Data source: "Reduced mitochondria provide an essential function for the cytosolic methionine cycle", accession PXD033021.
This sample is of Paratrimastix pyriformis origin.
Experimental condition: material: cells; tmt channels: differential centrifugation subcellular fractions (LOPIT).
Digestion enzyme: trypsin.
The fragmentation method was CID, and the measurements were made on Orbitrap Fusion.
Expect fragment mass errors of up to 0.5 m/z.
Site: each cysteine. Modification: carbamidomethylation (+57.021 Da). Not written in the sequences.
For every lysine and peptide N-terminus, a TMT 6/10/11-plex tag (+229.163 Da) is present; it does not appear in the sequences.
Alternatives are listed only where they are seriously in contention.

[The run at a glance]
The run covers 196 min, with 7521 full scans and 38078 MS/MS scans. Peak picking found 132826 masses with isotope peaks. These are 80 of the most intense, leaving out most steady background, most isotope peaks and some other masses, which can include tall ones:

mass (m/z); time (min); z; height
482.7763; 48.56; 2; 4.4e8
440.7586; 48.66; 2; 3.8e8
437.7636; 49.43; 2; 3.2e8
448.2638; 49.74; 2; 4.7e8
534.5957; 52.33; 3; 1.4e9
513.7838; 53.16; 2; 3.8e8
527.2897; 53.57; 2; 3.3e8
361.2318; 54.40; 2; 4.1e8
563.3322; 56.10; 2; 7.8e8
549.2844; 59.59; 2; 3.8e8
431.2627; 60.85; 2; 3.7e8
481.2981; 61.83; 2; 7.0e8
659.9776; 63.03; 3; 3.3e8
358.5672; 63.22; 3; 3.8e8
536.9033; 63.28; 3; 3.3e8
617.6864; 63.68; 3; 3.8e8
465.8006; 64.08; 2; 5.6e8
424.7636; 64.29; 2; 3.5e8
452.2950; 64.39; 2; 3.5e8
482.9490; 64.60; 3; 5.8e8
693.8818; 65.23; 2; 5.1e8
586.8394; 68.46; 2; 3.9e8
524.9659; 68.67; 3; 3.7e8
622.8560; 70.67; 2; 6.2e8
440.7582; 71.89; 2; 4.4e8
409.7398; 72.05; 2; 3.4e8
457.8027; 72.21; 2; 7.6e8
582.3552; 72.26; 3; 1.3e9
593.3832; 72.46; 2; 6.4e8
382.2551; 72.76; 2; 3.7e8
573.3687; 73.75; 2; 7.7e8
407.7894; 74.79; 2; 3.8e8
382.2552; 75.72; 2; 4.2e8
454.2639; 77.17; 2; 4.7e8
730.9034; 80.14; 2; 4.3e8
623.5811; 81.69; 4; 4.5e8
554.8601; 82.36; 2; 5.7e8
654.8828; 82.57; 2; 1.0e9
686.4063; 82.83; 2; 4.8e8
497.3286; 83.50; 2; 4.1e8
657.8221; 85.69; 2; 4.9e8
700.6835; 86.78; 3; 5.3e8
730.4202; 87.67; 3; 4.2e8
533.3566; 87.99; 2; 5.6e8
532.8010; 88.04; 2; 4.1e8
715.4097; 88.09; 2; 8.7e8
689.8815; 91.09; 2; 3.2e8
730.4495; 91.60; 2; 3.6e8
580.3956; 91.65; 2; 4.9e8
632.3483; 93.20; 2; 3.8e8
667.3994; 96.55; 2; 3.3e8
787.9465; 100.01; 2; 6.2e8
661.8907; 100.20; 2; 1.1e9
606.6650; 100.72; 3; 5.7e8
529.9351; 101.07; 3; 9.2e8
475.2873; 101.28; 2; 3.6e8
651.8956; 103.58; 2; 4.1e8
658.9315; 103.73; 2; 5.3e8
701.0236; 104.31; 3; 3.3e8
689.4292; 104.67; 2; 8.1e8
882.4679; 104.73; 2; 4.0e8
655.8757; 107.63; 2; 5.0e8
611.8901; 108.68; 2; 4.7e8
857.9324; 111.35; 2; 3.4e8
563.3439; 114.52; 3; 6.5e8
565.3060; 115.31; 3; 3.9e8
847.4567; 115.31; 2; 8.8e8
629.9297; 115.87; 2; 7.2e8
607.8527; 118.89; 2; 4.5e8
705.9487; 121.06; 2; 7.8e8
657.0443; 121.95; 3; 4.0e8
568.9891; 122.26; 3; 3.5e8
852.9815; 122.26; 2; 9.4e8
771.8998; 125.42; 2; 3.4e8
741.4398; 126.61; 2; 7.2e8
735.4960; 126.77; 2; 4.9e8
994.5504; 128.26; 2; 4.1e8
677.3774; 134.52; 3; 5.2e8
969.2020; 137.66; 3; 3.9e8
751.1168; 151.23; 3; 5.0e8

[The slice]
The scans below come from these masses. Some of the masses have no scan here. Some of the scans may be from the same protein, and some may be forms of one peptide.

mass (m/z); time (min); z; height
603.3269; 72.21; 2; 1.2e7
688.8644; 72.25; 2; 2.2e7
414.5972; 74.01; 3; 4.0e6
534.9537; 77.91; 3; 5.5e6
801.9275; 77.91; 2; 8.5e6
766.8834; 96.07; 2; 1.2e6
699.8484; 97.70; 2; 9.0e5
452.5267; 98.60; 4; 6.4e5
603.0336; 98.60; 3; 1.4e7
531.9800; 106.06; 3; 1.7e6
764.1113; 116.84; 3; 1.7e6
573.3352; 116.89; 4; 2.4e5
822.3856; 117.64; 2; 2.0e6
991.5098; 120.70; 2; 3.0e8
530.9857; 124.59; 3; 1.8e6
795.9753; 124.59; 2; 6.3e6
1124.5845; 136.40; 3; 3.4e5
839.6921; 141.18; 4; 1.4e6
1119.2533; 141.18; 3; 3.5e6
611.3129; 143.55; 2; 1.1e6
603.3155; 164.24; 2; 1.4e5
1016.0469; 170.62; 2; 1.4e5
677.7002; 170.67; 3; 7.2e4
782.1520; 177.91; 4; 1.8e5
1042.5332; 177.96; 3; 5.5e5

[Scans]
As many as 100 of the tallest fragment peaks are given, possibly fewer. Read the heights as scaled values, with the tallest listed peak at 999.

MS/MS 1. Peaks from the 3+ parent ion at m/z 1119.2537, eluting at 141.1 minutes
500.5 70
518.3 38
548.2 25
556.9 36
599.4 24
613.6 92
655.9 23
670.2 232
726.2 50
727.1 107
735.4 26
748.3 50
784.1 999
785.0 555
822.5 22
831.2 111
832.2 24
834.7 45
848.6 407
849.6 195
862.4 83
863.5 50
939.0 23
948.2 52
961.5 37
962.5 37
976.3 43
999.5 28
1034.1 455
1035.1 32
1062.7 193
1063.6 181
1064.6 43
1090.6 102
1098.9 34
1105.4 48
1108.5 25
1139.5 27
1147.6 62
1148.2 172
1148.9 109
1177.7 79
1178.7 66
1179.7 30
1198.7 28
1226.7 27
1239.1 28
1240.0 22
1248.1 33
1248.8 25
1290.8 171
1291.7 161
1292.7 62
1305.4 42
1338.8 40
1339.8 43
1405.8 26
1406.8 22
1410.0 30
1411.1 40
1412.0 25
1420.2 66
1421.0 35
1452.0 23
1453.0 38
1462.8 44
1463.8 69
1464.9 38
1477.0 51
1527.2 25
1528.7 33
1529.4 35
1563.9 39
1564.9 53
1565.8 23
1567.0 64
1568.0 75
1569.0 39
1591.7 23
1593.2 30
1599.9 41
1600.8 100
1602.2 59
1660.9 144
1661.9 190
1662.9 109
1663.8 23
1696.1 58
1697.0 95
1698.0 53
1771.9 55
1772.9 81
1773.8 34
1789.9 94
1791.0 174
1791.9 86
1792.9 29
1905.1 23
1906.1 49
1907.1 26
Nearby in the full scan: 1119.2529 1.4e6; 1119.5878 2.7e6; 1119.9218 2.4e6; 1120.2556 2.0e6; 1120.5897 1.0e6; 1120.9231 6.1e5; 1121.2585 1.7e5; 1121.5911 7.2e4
What each peak is: 862.4 -> y7, 1062.7 -> y9 +TV, 1177.7 -> y10 +D, 1290.8 -> y11 +L, 1405.8 -> y12 +D, 1563.9 -> y14 +TG, 1660.9 -> y15 +P, 831.2 -> y15^2+, 1789.9 -> y16 +E, 1905.1 -> y17 +D, 999.5 -> b7, 556.9 -> b8^2+ +L, 613.6 -> b9^2+ +L, 1338.8 -> b10 +L, 670.2 -> b10^2+, 1452.0 -> b11 +L, 1567.0 -> b12 +D, 784.1 -> b12^2+, 1696.1 -> b13 +E, 848.6 -> b13^2+, 1090.6 -> b18^2+, 1771.9 -> y16-18, 1772.9 -> y16-17, 599.4 -> b4-18, 863.5 -> y7 isotope, 1178.7 -> y10 isotope, 1291.7 -> y11 isotope, 1339.8 -> b10 isotope, 1406.8 -> y12 isotope, 1568.0 -> b12 isotope, 1773.8 -> y16-17 isotope
Leading candidate: AMANRPELLLLDEPTGDLDTVNTEIVMR
Chance of being right: 0.99
From: ABC transporter H family member 2 (PAPYR_7262, A0ABQ8UHH4)

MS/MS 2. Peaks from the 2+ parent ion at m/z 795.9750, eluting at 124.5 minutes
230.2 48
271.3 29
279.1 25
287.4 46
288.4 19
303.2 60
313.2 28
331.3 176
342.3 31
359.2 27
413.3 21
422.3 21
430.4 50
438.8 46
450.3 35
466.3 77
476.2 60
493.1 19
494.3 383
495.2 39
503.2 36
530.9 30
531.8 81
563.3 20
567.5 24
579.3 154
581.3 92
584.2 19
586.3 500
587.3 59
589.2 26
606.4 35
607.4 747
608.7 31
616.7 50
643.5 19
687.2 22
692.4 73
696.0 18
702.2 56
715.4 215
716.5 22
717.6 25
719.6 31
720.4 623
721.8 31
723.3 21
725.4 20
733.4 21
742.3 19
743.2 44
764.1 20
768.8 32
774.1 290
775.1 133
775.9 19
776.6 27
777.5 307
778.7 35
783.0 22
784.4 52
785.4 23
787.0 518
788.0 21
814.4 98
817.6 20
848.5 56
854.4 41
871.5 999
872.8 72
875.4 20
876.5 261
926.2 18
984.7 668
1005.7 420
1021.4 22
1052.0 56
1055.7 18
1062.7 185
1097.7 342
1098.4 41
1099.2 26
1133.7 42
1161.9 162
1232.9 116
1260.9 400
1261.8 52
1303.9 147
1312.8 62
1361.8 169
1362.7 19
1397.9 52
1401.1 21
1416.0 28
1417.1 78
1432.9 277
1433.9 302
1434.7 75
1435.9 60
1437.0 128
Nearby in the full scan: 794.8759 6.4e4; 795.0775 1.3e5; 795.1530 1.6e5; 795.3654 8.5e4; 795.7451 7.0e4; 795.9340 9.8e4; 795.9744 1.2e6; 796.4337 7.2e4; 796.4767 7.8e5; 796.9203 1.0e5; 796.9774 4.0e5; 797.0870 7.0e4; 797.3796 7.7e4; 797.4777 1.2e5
What each peak is: 359.2 -> y3 +ALR, 430.4 -> y4 +A, 586.3 -> y6 +GV, 715.4 -> y7 +E, 814.4 -> y8 +V, 871.5 -> y9 +G, 984.7 -> y10 +I, 1097.7 -> y11 +L, 1260.9 -> y12 +Y, 331.3 -> b1 +T, 494.3 -> b2 +Y, 607.4 -> b3 +L, 720.4 -> b4 +I, 777.5 -> b5 +G, 876.5 -> b6 +V, 1005.7 -> b7 +E, 1062.7 -> b8 +G, 1161.9 -> b9 +V, 1232.9 -> b10 +A, 1303.9 -> b11 +A, 271.3 -> y2-17, 342.3 -> y3-17, 413.3 -> y4-17, 854.4 -> y9-17, 476.2 -> b2-18, 303.2 -> a1, 466.3 -> a2, 579.3 -> a3, 787.0 -> precursor-18^2+, 495.2 -> b2 isotope, 587.3 -> y6 isotope, 716.5 -> y7 isotope, 1261.8 -> y12 isotope
Leading candidate: TYLIGVEGVAALR
Chance of being right: 0.99
From: ABC transporter H family member 2 (PAPYR_7262, A0ABQ8UHH4)

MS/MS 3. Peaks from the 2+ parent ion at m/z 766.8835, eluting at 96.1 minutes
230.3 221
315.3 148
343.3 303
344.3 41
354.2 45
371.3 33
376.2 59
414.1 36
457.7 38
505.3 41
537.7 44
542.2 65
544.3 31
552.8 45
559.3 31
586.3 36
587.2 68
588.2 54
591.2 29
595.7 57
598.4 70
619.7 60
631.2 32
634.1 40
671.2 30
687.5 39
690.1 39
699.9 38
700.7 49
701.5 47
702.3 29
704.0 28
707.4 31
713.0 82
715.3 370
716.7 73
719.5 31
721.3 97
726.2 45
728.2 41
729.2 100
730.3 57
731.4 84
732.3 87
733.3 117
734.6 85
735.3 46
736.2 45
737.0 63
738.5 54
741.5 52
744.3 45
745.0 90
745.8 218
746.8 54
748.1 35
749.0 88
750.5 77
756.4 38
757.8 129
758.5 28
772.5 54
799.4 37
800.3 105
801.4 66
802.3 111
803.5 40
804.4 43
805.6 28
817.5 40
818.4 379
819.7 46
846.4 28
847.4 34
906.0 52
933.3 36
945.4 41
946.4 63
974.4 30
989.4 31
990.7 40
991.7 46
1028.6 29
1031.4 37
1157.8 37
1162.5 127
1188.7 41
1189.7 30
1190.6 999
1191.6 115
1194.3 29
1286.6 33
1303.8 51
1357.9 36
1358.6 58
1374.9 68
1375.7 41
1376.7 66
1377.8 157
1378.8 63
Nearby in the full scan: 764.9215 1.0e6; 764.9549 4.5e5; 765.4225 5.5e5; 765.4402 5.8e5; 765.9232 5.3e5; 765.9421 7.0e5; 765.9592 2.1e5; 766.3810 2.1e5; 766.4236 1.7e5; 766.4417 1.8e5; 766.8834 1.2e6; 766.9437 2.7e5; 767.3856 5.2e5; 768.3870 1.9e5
What each peak is: 371.3 -> y3 +PVR, 559.3 -> y5 +GM, 818.4 -> y7 +VC, 1190.6 -> y10 +PCD, 343.3 -> b1 +L, 715.3 -> b4 +PCD, 974.4 -> b6 +VC, 1031.4 -> b7 +G, 1162.5 -> b8 +M, 1358.6 -> b10 +PV, 354.2 -> y3-17, 542.2 -> y5-17, 800.3 -> y7-18, 315.3 -> a1, 687.5 -> a4, 757.8 -> precursor-18^2+, 1191.6 -> y10 isotope
Leading candidate: LPCDVCGMPVR
Chance of being right: 0.95
From: BRCT domain-containing protein (PAPYR_730, A0ABQ8UUB9)

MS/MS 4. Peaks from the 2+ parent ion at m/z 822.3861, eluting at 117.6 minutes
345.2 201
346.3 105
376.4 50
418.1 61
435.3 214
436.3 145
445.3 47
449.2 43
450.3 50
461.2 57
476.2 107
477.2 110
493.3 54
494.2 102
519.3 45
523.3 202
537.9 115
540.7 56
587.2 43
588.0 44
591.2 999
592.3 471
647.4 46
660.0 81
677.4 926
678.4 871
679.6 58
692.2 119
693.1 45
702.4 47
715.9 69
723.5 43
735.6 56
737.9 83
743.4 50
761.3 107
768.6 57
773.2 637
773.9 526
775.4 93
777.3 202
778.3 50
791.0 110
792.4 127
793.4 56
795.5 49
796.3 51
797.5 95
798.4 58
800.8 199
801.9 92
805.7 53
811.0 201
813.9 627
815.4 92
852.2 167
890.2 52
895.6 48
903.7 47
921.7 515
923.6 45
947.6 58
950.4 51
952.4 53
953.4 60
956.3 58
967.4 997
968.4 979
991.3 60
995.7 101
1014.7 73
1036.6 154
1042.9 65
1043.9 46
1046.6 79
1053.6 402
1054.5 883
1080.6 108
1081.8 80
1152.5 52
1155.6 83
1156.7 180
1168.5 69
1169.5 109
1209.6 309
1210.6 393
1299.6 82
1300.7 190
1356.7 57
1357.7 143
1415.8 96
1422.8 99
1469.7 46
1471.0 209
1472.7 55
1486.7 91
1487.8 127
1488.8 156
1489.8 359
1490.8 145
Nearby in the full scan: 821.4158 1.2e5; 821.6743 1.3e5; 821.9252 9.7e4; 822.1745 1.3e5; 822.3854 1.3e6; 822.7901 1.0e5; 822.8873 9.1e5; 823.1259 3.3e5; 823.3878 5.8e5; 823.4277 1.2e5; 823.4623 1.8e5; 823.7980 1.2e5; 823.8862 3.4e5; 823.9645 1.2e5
What each peak is: 435.3 -> y3 +FLR, 677.4 -> y5 +LE, 792.4 -> y6 +D, 952.4 -> y7 +C, 477.2 -> y7^2+, 1053.6 -> y8 +T, 1168.5 -> y9 +D, 1299.6 -> y10 +M, 345.2 -> b1 +D, 476.2 -> b2 +M, 591.2 -> b3 +D, 692.2 -> b4 +T, 852.2 -> b5 +C, 967.4 -> b6 +D, 1080.6 -> b7 +L, 1209.6 -> b8 +E, 1356.7 -> b9 +F, 1469.7 -> b10 +L, 775.4 -> y6-17, 592.3 -> b3 isotope, 693.1 -> b4 isotope, 793.4 -> y6 isotope
Leading candidate: DMDTCDLEFLR
Chance of being right: 0.99
From: X-ray repair cross-complementing protein 5 (PAPYR_6894, A0ABQ8UHH6)

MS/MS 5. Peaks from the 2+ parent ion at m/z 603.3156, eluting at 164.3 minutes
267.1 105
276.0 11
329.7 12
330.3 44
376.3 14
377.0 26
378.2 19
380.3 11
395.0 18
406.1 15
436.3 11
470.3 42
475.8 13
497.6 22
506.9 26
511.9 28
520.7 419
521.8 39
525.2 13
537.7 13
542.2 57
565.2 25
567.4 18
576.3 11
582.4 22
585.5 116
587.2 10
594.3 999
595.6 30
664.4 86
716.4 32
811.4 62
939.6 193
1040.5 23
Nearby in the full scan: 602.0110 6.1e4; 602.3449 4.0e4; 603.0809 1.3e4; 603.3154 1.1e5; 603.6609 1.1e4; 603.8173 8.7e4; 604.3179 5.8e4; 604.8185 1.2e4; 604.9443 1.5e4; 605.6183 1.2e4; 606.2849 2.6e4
What each peak is: 267.1 -> y2 +TF, 542.2 -> y4 +FQ, 565.2 -> b3 +MGF, 664.4 -> b4 +V, 811.4 -> b5 +F, 939.6 -> b6 +Q, 1040.5 -> b7 +T, 594.3 -> precursor-18^2+
Leading candidate: MGFVFQTF
Chance of being right: 0.99
From: ABC transporter H family member 2 (PAPYR_7262, A0ABQ8UHH4)

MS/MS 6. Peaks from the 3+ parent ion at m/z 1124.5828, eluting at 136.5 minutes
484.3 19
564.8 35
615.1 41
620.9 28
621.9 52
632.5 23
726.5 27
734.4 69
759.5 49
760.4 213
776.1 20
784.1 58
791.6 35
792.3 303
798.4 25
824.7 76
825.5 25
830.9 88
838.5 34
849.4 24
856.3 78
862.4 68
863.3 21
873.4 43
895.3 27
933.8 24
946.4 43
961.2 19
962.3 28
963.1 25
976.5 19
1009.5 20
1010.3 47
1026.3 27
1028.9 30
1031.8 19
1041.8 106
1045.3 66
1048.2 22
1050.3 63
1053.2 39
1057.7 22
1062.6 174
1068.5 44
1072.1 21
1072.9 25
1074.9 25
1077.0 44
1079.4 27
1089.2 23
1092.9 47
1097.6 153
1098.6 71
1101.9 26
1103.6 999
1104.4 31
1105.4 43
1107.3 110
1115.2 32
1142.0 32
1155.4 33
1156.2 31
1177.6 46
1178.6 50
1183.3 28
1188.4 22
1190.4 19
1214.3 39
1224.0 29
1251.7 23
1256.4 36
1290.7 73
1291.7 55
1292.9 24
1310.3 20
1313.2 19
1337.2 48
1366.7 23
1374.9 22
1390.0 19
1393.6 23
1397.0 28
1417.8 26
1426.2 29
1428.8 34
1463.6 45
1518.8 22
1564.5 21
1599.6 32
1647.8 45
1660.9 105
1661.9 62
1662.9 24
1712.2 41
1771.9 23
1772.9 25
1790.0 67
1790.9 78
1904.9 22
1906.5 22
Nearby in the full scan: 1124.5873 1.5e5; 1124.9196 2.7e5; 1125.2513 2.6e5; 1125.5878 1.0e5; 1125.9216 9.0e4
Relative to scan 1, the neutral mass is about 15.99 Da heavier. Shared peaks include that scan's y7, y9, y10, y11, y15, y15^2+, y16 and y17. Moved by the same mass, divided by the ion's charge: scan 1's b12^2+ to 792.3.
What each peak is: 862.4 -> y7, 1062.6 -> y9 +TV, 1177.6 -> y10 +D, 1290.7 -> y11 +L, 1660.9 -> y15, 830.9 -> y15^2+, 1790.0 -> y16 +E, 1904.9 -> y17 +D, 1009.5 -> y18^2+ +L, 792.3 -> b12^2+, 1041.8 -> b17^2+, 863.3 -> y7 isotope, 1291.7 -> y11 isotope, 1661.9 -> y15 isotope
Leading candidate: AM[Oxidation]ANRPELLLLDEPTGDLDTVNTEIVMR
Chance of being right: 0.90
From: ABC transporter H family member 2 (PAPYR_7262, A0ABQ8UHH4)

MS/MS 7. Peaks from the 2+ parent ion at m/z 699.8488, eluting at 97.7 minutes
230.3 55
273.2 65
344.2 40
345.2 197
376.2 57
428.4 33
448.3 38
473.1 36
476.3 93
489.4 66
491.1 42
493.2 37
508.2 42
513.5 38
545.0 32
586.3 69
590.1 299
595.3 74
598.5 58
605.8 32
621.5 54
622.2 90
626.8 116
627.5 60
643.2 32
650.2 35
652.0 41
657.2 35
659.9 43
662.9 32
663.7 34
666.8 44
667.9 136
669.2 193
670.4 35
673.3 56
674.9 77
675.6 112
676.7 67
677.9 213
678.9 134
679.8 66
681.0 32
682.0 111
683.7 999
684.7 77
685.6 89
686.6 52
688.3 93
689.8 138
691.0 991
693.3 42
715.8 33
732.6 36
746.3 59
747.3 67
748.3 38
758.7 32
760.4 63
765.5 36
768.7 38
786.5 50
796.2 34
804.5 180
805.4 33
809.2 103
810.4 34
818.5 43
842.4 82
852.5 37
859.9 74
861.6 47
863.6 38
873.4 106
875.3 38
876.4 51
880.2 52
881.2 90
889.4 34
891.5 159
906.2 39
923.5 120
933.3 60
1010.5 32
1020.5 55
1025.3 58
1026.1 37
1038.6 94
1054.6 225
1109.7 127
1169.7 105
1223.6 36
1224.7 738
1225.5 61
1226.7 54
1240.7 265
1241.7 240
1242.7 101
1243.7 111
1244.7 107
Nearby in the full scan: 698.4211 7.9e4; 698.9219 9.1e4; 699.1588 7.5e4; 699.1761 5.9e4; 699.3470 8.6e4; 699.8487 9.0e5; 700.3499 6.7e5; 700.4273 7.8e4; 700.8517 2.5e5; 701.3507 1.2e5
What each peak is: 508.2 -> y4, 595.3 -> y5 +S, 809.2 -> y7 +LT, 923.5 -> y8 +N, 1054.6 -> y9 +M, 345.2 -> b1 +D, 476.3 -> b2 +M, 590.1 -> b3 +N, 804.5 -> b5 +LT, 891.5 -> b6 +S, 1038.6 -> b7 +F, 1109.7 -> b8 +A, 1224.7 -> b9 +D, 273.2 -> y2-17, 344.2 -> y3-17, 786.5 -> b5-18, 873.4 -> b6-18, 1020.5 -> b7-18, 448.3 -> a2, 691.0 -> precursor-18^2+, 805.4 -> b5 isotope, 810.4 -> y7 isotope
Leading candidate: DMNLTSFADR
Chance of being right: 0.98
From: ABC transporter H family member 2 (PAPYR_7262, A0ABQ8UHH4)

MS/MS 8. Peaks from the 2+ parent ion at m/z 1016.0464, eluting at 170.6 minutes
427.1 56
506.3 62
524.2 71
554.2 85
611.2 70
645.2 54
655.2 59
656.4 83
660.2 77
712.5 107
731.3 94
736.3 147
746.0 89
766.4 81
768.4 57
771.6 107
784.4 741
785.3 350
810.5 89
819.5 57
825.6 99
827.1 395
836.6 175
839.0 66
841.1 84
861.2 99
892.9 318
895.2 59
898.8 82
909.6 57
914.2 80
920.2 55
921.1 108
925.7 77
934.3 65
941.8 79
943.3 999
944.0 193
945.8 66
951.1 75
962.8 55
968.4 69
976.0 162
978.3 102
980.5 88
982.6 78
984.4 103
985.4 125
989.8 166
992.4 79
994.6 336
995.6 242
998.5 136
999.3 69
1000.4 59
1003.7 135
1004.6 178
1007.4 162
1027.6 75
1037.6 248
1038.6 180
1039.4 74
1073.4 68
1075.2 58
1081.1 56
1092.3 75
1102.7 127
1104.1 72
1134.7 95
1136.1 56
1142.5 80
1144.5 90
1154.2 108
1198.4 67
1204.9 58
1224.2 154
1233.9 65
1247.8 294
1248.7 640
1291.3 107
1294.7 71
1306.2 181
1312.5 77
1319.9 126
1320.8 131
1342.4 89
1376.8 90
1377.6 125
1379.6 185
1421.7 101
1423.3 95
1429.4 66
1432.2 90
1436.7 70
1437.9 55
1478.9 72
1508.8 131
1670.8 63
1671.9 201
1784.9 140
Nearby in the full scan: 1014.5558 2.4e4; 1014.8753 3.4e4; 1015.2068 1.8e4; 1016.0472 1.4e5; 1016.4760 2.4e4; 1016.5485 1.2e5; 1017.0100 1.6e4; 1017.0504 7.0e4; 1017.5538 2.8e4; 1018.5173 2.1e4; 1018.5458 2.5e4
What each peak is: 524.2 -> y4, 611.2 -> y5 +S, 712.5 -> y6 +T, 825.6 -> y7 +I, 1037.6 -> y9 +PD, 1247.8 -> y11 +PL, 1376.8 -> y12 +E, 554.2 -> b4, 784.4 -> b6 +TE, 994.6 -> b8 +PL, 1319.9 -> b11 +PDI, 506.3 -> y4-18, 766.4 -> b6-18, 1007.4 -> precursor-18^2+, 785.3 -> b6 isotope, 995.6 -> b8 isotope, 1038.6 -> y9 isotope, 1320.8 -> b11 isotope
Leading candidate: GGPLTEPLPDITSYLTQ
Chance of being right: 0.98
From: ABC transporter H family member 2 (PAPYR_7262, A0ABQ8UHH4)

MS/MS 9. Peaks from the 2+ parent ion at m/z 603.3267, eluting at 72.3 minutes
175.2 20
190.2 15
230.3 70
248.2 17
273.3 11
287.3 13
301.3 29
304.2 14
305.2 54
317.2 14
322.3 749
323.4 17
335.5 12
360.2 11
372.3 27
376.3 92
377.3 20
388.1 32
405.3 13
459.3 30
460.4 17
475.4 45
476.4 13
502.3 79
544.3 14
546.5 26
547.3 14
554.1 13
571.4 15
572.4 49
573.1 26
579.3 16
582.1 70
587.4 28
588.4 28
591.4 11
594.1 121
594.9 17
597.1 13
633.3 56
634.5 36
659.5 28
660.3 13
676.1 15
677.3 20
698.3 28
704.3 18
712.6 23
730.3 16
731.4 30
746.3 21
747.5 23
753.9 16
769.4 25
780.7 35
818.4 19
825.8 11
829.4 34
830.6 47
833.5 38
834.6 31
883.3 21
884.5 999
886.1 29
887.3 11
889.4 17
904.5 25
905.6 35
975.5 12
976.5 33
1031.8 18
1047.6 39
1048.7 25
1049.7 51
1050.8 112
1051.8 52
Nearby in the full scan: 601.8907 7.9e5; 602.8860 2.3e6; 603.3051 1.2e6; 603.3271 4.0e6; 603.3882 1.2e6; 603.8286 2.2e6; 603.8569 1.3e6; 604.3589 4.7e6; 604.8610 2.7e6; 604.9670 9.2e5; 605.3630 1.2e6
What each peak is: 175.2 -> y1 +R, 322.3 -> y2 +F, 388.1 -> b2 +SA, 502.3 -> b3 +N, 698.3 -> b5 +PV, 769.4 -> b6 +A, 884.5 -> b7 +D, 305.2 -> y2-17, 594.1 -> precursor-18^2+
Leading candidate: SANPVADFR
Chance of being right: 0.90
From: X-ray repair cross-complementing protein 5 (PAPYR_6894, A0ABQ8UHH6)

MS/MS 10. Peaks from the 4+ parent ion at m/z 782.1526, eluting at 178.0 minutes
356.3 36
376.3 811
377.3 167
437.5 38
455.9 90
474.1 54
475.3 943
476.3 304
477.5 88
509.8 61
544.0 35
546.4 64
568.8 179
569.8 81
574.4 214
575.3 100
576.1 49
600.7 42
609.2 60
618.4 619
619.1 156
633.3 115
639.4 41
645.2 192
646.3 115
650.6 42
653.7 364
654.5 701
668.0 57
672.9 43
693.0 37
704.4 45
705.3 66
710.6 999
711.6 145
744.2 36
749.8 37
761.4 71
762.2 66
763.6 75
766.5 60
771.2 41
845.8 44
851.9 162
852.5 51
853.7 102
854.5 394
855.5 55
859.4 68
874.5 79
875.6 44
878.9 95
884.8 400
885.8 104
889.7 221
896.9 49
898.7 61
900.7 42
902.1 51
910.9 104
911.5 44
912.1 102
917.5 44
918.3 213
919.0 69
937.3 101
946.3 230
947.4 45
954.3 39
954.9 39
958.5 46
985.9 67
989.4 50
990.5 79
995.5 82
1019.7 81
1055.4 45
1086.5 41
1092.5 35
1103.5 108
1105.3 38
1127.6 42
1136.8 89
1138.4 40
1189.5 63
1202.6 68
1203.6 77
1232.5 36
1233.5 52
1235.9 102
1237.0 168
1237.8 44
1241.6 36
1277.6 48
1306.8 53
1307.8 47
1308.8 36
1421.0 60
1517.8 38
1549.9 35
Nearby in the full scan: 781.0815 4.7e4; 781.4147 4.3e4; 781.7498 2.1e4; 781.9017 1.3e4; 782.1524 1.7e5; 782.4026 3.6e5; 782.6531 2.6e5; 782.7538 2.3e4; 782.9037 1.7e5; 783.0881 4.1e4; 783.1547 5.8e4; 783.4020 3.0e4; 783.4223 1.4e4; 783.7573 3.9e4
What each peak is: 376.3 -> y1 +K, 475.3 -> y2 +V, 574.4 -> y3 +V, 645.2 -> y4 +A, 853.7 -> y13^2+, 910.9 -> y14^2+ +I, 946.3 -> y15^2+ +A, 995.5 -> y16^2+ +V, 704.4 -> b4, 761.4 -> b5 +G, 874.5 -> b6 +L, 989.4 -> b7 +D, 1136.8 -> b8 +F, 568.8 -> b8^2+, 1235.9 -> b9 +V, 618.4 -> b9^2+, 1306.8 -> b10 +A, 653.7 -> b10^2+, 710.6 -> b11^2+ +I, 896.9 -> b14^2+ +EDE, 476.3 -> y2 isotope, 575.3 -> y3 isotope, 875.6 -> b6 isotope, 1307.8 -> b10 isotope
Leading candidate: FDVIGLDFVAIEDEDEADEEAVVK
Chance of being right: 0.99
From: X-ray repair cross-complementing protein 5 (PAPYR_6894, A0ABQ8UHH6)

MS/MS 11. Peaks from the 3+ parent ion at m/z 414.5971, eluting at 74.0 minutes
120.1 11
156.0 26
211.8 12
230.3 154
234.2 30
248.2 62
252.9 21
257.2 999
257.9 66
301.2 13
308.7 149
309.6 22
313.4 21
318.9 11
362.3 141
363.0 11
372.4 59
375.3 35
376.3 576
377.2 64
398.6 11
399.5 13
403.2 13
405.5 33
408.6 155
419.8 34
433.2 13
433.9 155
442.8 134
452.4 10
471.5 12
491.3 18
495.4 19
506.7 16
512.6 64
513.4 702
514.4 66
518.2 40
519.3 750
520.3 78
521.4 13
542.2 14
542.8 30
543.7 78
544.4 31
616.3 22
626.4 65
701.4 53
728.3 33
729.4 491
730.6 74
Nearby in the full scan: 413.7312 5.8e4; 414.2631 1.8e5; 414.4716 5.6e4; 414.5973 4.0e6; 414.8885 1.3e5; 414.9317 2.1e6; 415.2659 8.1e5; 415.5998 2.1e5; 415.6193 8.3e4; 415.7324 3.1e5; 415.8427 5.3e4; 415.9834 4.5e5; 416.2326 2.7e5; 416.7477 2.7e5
What each peak is: 376.3 -> y1 +K, 513.4 -> y2 +H, 257.2 -> y2^2+, 626.4 -> y3 +L, 362.3 -> y4^2+ +P, 372.4 -> b2 +AA, 519.3 -> b3 +F, 616.3 -> b4 +P, 308.7 -> b4^2+, 729.4 -> b5 +L, 433.9 -> b6^2+ +H, 408.6 -> precursor-18^3+, 377.2 -> y1 isotope, 514.4 -> y2 isotope, 520.3 -> b3 isotope, 730.6 -> b5 isotope
Leading candidate: AAFPLHK
Chance of being right: 0.99
From: X-ray repair cross-complementing protein 5 (PAPYR_6894, A0ABQ8UHH6)

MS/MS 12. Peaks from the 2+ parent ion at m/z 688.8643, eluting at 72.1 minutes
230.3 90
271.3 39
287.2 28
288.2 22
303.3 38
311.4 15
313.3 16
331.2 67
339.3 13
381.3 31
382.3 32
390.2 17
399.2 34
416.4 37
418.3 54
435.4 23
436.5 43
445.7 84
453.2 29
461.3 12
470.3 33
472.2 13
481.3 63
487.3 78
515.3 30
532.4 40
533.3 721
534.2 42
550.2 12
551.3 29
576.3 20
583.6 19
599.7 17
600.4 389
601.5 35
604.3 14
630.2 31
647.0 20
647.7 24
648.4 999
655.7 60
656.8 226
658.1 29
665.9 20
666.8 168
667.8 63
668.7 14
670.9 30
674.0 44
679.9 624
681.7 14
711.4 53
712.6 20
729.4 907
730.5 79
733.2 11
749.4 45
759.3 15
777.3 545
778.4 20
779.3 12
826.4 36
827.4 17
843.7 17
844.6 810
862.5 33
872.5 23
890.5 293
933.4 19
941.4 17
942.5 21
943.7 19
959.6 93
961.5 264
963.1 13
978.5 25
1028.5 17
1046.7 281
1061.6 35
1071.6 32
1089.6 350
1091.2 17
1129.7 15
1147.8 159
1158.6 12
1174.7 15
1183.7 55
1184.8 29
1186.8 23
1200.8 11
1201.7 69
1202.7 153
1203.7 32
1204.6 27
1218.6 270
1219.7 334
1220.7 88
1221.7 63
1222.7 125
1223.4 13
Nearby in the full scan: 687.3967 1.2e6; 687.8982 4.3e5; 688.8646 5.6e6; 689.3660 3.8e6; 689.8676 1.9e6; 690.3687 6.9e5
What each peak is: 288.2 -> y2 +IR, 416.4 -> y3 +Q, 487.3 -> y4 +A, 600.4 -> y5 +L, 729.4 -> y6 +E, 844.6 -> y7 +D, 959.6 -> y8 +D, 1046.7 -> y9 +S, 331.2 -> b1 +T, 418.3 -> b2 +S, 533.3 -> b3 +D, 648.4 -> b4 +D, 777.3 -> b5 +E, 890.5 -> b6 +L, 961.5 -> b7 +A, 1089.6 -> b8 +Q, 1202.7 -> b9 +I, 271.3 -> y2-17, 399.2 -> y3-17, 470.3 -> y4-17, 711.4 -> y6-18, 826.4 -> y7-18, 942.5 -> y8-17, 515.3 -> b3-18, 872.5 -> b6-18, 1071.6 -> b8-18, 303.3 -> a1, 749.4 -> a5, 862.5 -> a6, 1061.6 -> a8, 679.9 -> precursor-18^2+, 534.2 -> b3 isotope, 601.5 -> y5 isotope, 712.6 -> y6-18 isotope, 730.5 -> y6 isotope, 778.4 -> b5 isotope, 827.4 -> y7-18 isotope, 1203.7 -> b9 isotope
Leading candidate: TSDDELAQIR
Chance of being right: 0.99
From: ABC transporter H family member 2 (PAPYR_7262, A0ABQ8UHH4)

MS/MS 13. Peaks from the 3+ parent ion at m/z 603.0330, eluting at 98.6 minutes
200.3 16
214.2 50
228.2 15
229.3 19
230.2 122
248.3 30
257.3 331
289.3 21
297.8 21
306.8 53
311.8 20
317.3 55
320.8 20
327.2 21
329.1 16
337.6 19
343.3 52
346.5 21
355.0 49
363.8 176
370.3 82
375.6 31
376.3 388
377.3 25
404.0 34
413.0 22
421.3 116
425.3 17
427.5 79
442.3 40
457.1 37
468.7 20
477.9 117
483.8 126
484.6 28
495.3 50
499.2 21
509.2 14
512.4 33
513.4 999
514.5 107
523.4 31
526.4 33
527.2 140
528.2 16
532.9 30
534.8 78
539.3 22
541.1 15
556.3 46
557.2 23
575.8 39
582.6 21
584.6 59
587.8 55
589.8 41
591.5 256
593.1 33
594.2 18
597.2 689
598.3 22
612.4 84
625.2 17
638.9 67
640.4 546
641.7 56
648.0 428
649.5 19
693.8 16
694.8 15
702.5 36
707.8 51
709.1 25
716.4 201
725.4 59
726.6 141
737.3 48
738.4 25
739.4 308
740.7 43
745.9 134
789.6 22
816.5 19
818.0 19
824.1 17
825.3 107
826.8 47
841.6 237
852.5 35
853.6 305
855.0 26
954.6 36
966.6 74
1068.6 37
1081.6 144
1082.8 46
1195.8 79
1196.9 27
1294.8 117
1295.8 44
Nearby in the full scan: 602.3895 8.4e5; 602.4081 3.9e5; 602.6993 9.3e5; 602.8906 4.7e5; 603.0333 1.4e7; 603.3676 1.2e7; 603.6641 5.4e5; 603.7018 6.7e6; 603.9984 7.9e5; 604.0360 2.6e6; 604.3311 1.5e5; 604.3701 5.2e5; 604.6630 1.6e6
What each peak is: 376.3 -> y1 +K, 513.4 -> y2 +H, 257.3 -> y2^2+, 612.4 -> y3 +V, 726.6 -> y4 +N, 363.8 -> y4^2+, 841.6 -> y5 +D, 421.3 -> y5^2+, 954.6 -> y6 +I, 477.9 -> y6^2+, 1068.6 -> y7 +N, 534.8 -> y7^2+, 584.6 -> y8^2+ +V, 745.9 -> y11^2+ +PLI, 317.3 -> b1 +S, 527.2 -> b3 +PL, 640.4 -> b4 +I, 739.4 -> b5 +V, 370.3 -> b5^2+, 853.6 -> b6 +N, 966.6 -> b7 +I, 483.8 -> b7^2+, 1081.6 -> b8 +D, 1195.8 -> b9 +N, 1294.8 -> b10 +V, 648.0 -> b10^2+, 716.4 -> b11^2+ +H, 597.2 -> precursor-18^3+, 377.3 -> y1 isotope, 514.5 -> y2 isotope, 528.2 -> b3 isotope, 1196.9 -> b9 isotope, 1295.8 -> b10 isotope
Leading candidate: SPLIVNIDNVHK
Chance of being right: 0.99
From: ABC transporter H family member 2 (PAPYR_7262, A0ABQ8UHH4)

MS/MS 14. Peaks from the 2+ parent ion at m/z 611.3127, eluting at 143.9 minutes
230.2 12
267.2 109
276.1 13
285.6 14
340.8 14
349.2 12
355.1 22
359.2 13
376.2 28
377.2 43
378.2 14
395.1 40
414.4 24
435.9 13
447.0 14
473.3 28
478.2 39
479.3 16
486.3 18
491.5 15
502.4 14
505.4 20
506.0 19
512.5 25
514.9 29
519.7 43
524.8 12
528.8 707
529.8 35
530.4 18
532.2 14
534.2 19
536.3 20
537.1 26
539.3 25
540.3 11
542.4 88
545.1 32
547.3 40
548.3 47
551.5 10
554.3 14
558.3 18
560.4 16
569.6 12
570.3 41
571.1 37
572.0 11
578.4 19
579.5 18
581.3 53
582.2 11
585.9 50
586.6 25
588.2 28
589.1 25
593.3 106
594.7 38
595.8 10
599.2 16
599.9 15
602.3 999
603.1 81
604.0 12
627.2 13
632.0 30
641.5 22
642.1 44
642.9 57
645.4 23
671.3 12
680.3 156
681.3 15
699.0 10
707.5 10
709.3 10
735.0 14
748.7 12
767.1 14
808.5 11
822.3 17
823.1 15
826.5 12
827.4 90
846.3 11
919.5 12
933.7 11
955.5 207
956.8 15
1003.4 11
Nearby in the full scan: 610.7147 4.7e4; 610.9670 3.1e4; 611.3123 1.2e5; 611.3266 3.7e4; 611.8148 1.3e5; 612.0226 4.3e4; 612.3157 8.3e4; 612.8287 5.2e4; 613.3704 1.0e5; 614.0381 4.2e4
Compared with scan 5, this peptide measures about 15.99 Da heavier. Shared peaks include scan 5's y2 and y4. Moved by the same mass: that scan's b3 to 581.3, b4 to 680.3, b5 to 827.4, b6 to 955.5.
What each peak is: 267.2 -> y2 +TF, 395.1 -> y3 +Q, 542.4 -> y4 +F, 641.5 -> y5 +V, 581.3 -> b3 +M[Oxidation]GF, 680.3 -> b4 +V, 827.4 -> b5 +F, 955.5 -> b6 +Q, 602.3 -> precursor-18^2+, 582.2 -> b3 isotope, 681.3 -> b4 isotope
Leading candidate: M[Oxidation]GFVFQTF
Chance of being right: 0.99
From: ABC transporter H family member 2 (PAPYR_7262, A0ABQ8UHH4)

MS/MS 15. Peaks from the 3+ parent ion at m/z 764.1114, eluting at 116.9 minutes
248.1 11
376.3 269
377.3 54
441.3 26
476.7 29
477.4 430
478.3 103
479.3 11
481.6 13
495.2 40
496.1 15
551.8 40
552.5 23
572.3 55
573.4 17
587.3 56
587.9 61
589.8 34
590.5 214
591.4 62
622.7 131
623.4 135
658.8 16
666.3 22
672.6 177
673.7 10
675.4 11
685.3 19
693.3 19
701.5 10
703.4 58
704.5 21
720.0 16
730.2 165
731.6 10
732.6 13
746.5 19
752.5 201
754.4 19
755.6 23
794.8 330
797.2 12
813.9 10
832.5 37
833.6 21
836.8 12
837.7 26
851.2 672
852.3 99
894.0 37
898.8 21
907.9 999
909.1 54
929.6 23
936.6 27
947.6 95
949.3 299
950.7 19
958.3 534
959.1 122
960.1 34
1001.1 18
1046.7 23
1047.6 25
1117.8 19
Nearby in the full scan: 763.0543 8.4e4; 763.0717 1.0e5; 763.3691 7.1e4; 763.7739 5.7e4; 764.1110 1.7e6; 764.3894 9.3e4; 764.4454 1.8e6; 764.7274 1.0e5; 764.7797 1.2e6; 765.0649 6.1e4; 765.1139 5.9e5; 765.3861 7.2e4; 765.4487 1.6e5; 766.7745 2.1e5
What each peak is: 376.3 -> y1 +K, 477.4 -> y2 +T, 590.5 -> y3 +L, 703.4 -> y4 +L, 832.5 -> y5 +E, 947.6 -> y6 +D, 1046.7 -> y7 +V, 551.8 -> b8^2+, 587.3 -> b9^2+ +A, 622.7 -> b10^2+ +A, 672.6 -> b11^2+ +V, 730.2 -> b12^2+ +D, 794.8 -> b13^2+ +E, 851.2 -> b14^2+ +L, 907.9 -> b15^2+ +L, 958.3 -> b16^2+ +T, 572.3 -> y3-18, 929.6 -> y6-18, 949.3 -> b16-18^2+, 377.3 -> y1 isotope, 478.3 -> y2 isotope, 573.4 -> y3-18 isotope, 591.4 -> y3 isotope, 704.5 -> y4 isotope, 833.6 -> y5 isotope
Leading candidate: HQPTPAQLAAVDELLTK
Chance of being right: 0.99
From: X-ray repair cross-complementing protein 5 (PAPYR_6894, A0ABQ8UHH6)

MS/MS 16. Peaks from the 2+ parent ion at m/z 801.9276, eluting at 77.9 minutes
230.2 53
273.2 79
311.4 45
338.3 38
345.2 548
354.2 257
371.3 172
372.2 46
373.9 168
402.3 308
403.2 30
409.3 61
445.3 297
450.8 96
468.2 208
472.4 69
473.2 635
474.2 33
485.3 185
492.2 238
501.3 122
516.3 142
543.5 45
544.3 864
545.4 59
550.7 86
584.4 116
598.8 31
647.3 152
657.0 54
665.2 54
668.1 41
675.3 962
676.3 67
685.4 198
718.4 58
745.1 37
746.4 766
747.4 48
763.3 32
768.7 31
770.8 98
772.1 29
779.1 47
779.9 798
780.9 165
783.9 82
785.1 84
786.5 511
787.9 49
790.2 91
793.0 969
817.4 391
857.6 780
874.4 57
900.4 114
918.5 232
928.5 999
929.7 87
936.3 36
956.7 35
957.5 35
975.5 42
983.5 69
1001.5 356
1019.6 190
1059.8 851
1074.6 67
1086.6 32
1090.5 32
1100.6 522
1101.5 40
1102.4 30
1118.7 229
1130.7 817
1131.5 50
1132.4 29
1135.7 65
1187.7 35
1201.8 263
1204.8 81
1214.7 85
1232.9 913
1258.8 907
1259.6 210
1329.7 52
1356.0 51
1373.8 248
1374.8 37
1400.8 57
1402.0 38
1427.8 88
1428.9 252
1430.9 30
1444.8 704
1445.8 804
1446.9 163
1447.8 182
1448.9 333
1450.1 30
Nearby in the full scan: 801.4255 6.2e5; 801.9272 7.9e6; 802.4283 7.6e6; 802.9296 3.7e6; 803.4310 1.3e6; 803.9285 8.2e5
What each peak is: 371.3 -> y3 +PVR, 485.3 -> y4 +N, 584.4 -> y5 +V, 685.4 -> y6 +T, 786.5 -> y7 +T, 857.6 -> y8 +A, 928.5 -> y9 +A, 1059.8 -> y10 +M, 1130.7 -> y11 +A, 1201.8 -> y12 +A, 1258.8 -> y13 +G, 345.2 -> b1 +D, 402.3 -> b2 +G, 473.2 -> b3 +A, 544.3 -> b4 +A, 675.3 -> b5 +M, 746.4 -> b6 +A, 817.4 -> b7 +A, 918.5 -> b8 +T, 1019.6 -> b9 +T, 1118.7 -> b10 +V, 1232.9 -> b11 +N, 1329.7 -> b12 +P, 1428.9 -> b13 +V, 354.2 -> y3-17, 468.2 -> y4-17, 900.4 -> b8-18, 1001.5 -> b9-18, 1100.6 -> b10-18, 1214.7 -> b11-18, 445.3 -> a3, 516.3 -> a4, 647.3 -> a5, 718.4 -> a6, 1400.8 -> a13, 793.0 -> precursor-18^2+, 372.2 -> y3 isotope, 403.2 -> b2 isotope, 474.2 -> b3 isotope, 545.4 -> b4 isotope, 676.3 -> b5 isotope, 747.4 -> b6 isotope, 929.7 -> y9 isotope, 1101.5 -> b10-18 isotope, 1259.6 -> y13 isotope
Leading candidate: DGAAMAATTVNPVR
Chance of being right: 0.99
From: ABC transporter H family member 2 (PAPYR_7262, A0ABQ8UHH4)

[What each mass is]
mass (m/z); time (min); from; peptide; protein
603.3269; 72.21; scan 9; SANPVADFR; X-ray repair cross-complementing protein 5 (A0ABQ8UHH6)
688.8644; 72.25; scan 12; TSDDELAQIR; ABC transporter H family member 2 (A0ABQ8UHH4)
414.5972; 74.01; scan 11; AAFPLHK; X-ray repair cross-complementing protein 5 (A0ABQ8UHH6)
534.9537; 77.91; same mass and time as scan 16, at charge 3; DGAAMAATTVNPVR; ABC transporter H family member 2 (A0ABQ8UHH4)
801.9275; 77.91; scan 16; DGAAMAATTVNPVR; ABC transporter H family member 2 (A0ABQ8UHH4)
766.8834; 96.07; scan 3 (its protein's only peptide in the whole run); LPCDVCGMPVR; BRCT domain-containing protein (A0ABQ8UUB9) (rests on one peptide)
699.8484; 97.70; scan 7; DMNLTSFADR; ABC transporter H family member 2 (A0ABQ8UHH4)
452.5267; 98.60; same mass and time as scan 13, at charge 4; SPLIVNIDNVHK; ABC transporter H family member 2 (A0ABQ8UHH4)
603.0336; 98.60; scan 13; SPLIVNIDNVHK; ABC transporter H family member 2 (A0ABQ8UHH4)
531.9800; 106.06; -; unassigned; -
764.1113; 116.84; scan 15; HQPTPAQLAAVDELLTK; X-ray repair cross-complementing protein 5 (A0ABQ8UHH6)
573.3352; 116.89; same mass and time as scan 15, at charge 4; HQPTPAQLAAVDELLTK; X-ray repair cross-complementing protein 5 (A0ABQ8UHH6)
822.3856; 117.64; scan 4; DMDTCDLEFLR; X-ray repair cross-complementing protein 5 (A0ABQ8UHH6)
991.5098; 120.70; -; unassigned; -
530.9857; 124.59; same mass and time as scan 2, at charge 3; TYLIGVEGVAALR; ABC transporter H family member 2 (A0ABQ8UHH4)
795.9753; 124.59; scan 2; TYLIGVEGVAALR; ABC transporter H family member 2 (A0ABQ8UHH4)
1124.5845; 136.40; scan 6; AM[Oxidation]ANRPELLLLDEPTGDLDTVNTEIVMR; ABC transporter H family member 2 (A0ABQ8UHH4)
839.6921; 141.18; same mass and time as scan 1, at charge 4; AMANRPELLLLDEPTGDLDTVNTEIVMR; ABC transporter H family member 2 (A0ABQ8UHH4)
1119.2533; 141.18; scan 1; AMANRPELLLLDEPTGDLDTVNTEIVMR; ABC transporter H family member 2 (A0ABQ8UHH4)
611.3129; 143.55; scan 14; M[Oxidation]GFVFQTF; ABC transporter H family member 2 (A0ABQ8UHH4)
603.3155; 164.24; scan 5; MGFVFQTF; ABC transporter H family member 2 (A0ABQ8UHH4)
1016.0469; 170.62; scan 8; GGPLTEPLPDITSYLTQ; ABC transporter H family member 2 (A0ABQ8UHH4)
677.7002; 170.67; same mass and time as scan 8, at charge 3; GGPLTEPLPDITSYLTQ; ABC transporter H family member 2 (A0ABQ8UHH4)
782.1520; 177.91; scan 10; FDVIGLDFVAIEDEDEADEEAVVK; X-ray repair cross-complementing protein 5 (A0ABQ8UHH6)
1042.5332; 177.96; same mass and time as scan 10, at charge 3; FDVIGLDFVAIEDEDEADEEAVVK; X-ray repair cross-complementing protein 5 (A0ABQ8UHH6)

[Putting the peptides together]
- Scans 1, 2, 5, 6, 7, 8, 12, 13, 14 and 16: 8 peptides of ABC transporter H family member 2 (PAPYR_7262, A0ABQ8UHH4). These scans cover residues 42-66, 117-126, 130-137, 200-227, 246-255, 297-310 and 333-349 of its 880 residues.
- Scans 4, 9, 10, 11 and 15: 5 peptides of X-ray repair cross-complementing protein 5 (PAPYR_6894, A0ABQ8UHH6). These scans cover residues 78-88, 156-179, 584-600, 676-682 and 727-735 of its 1000 residues.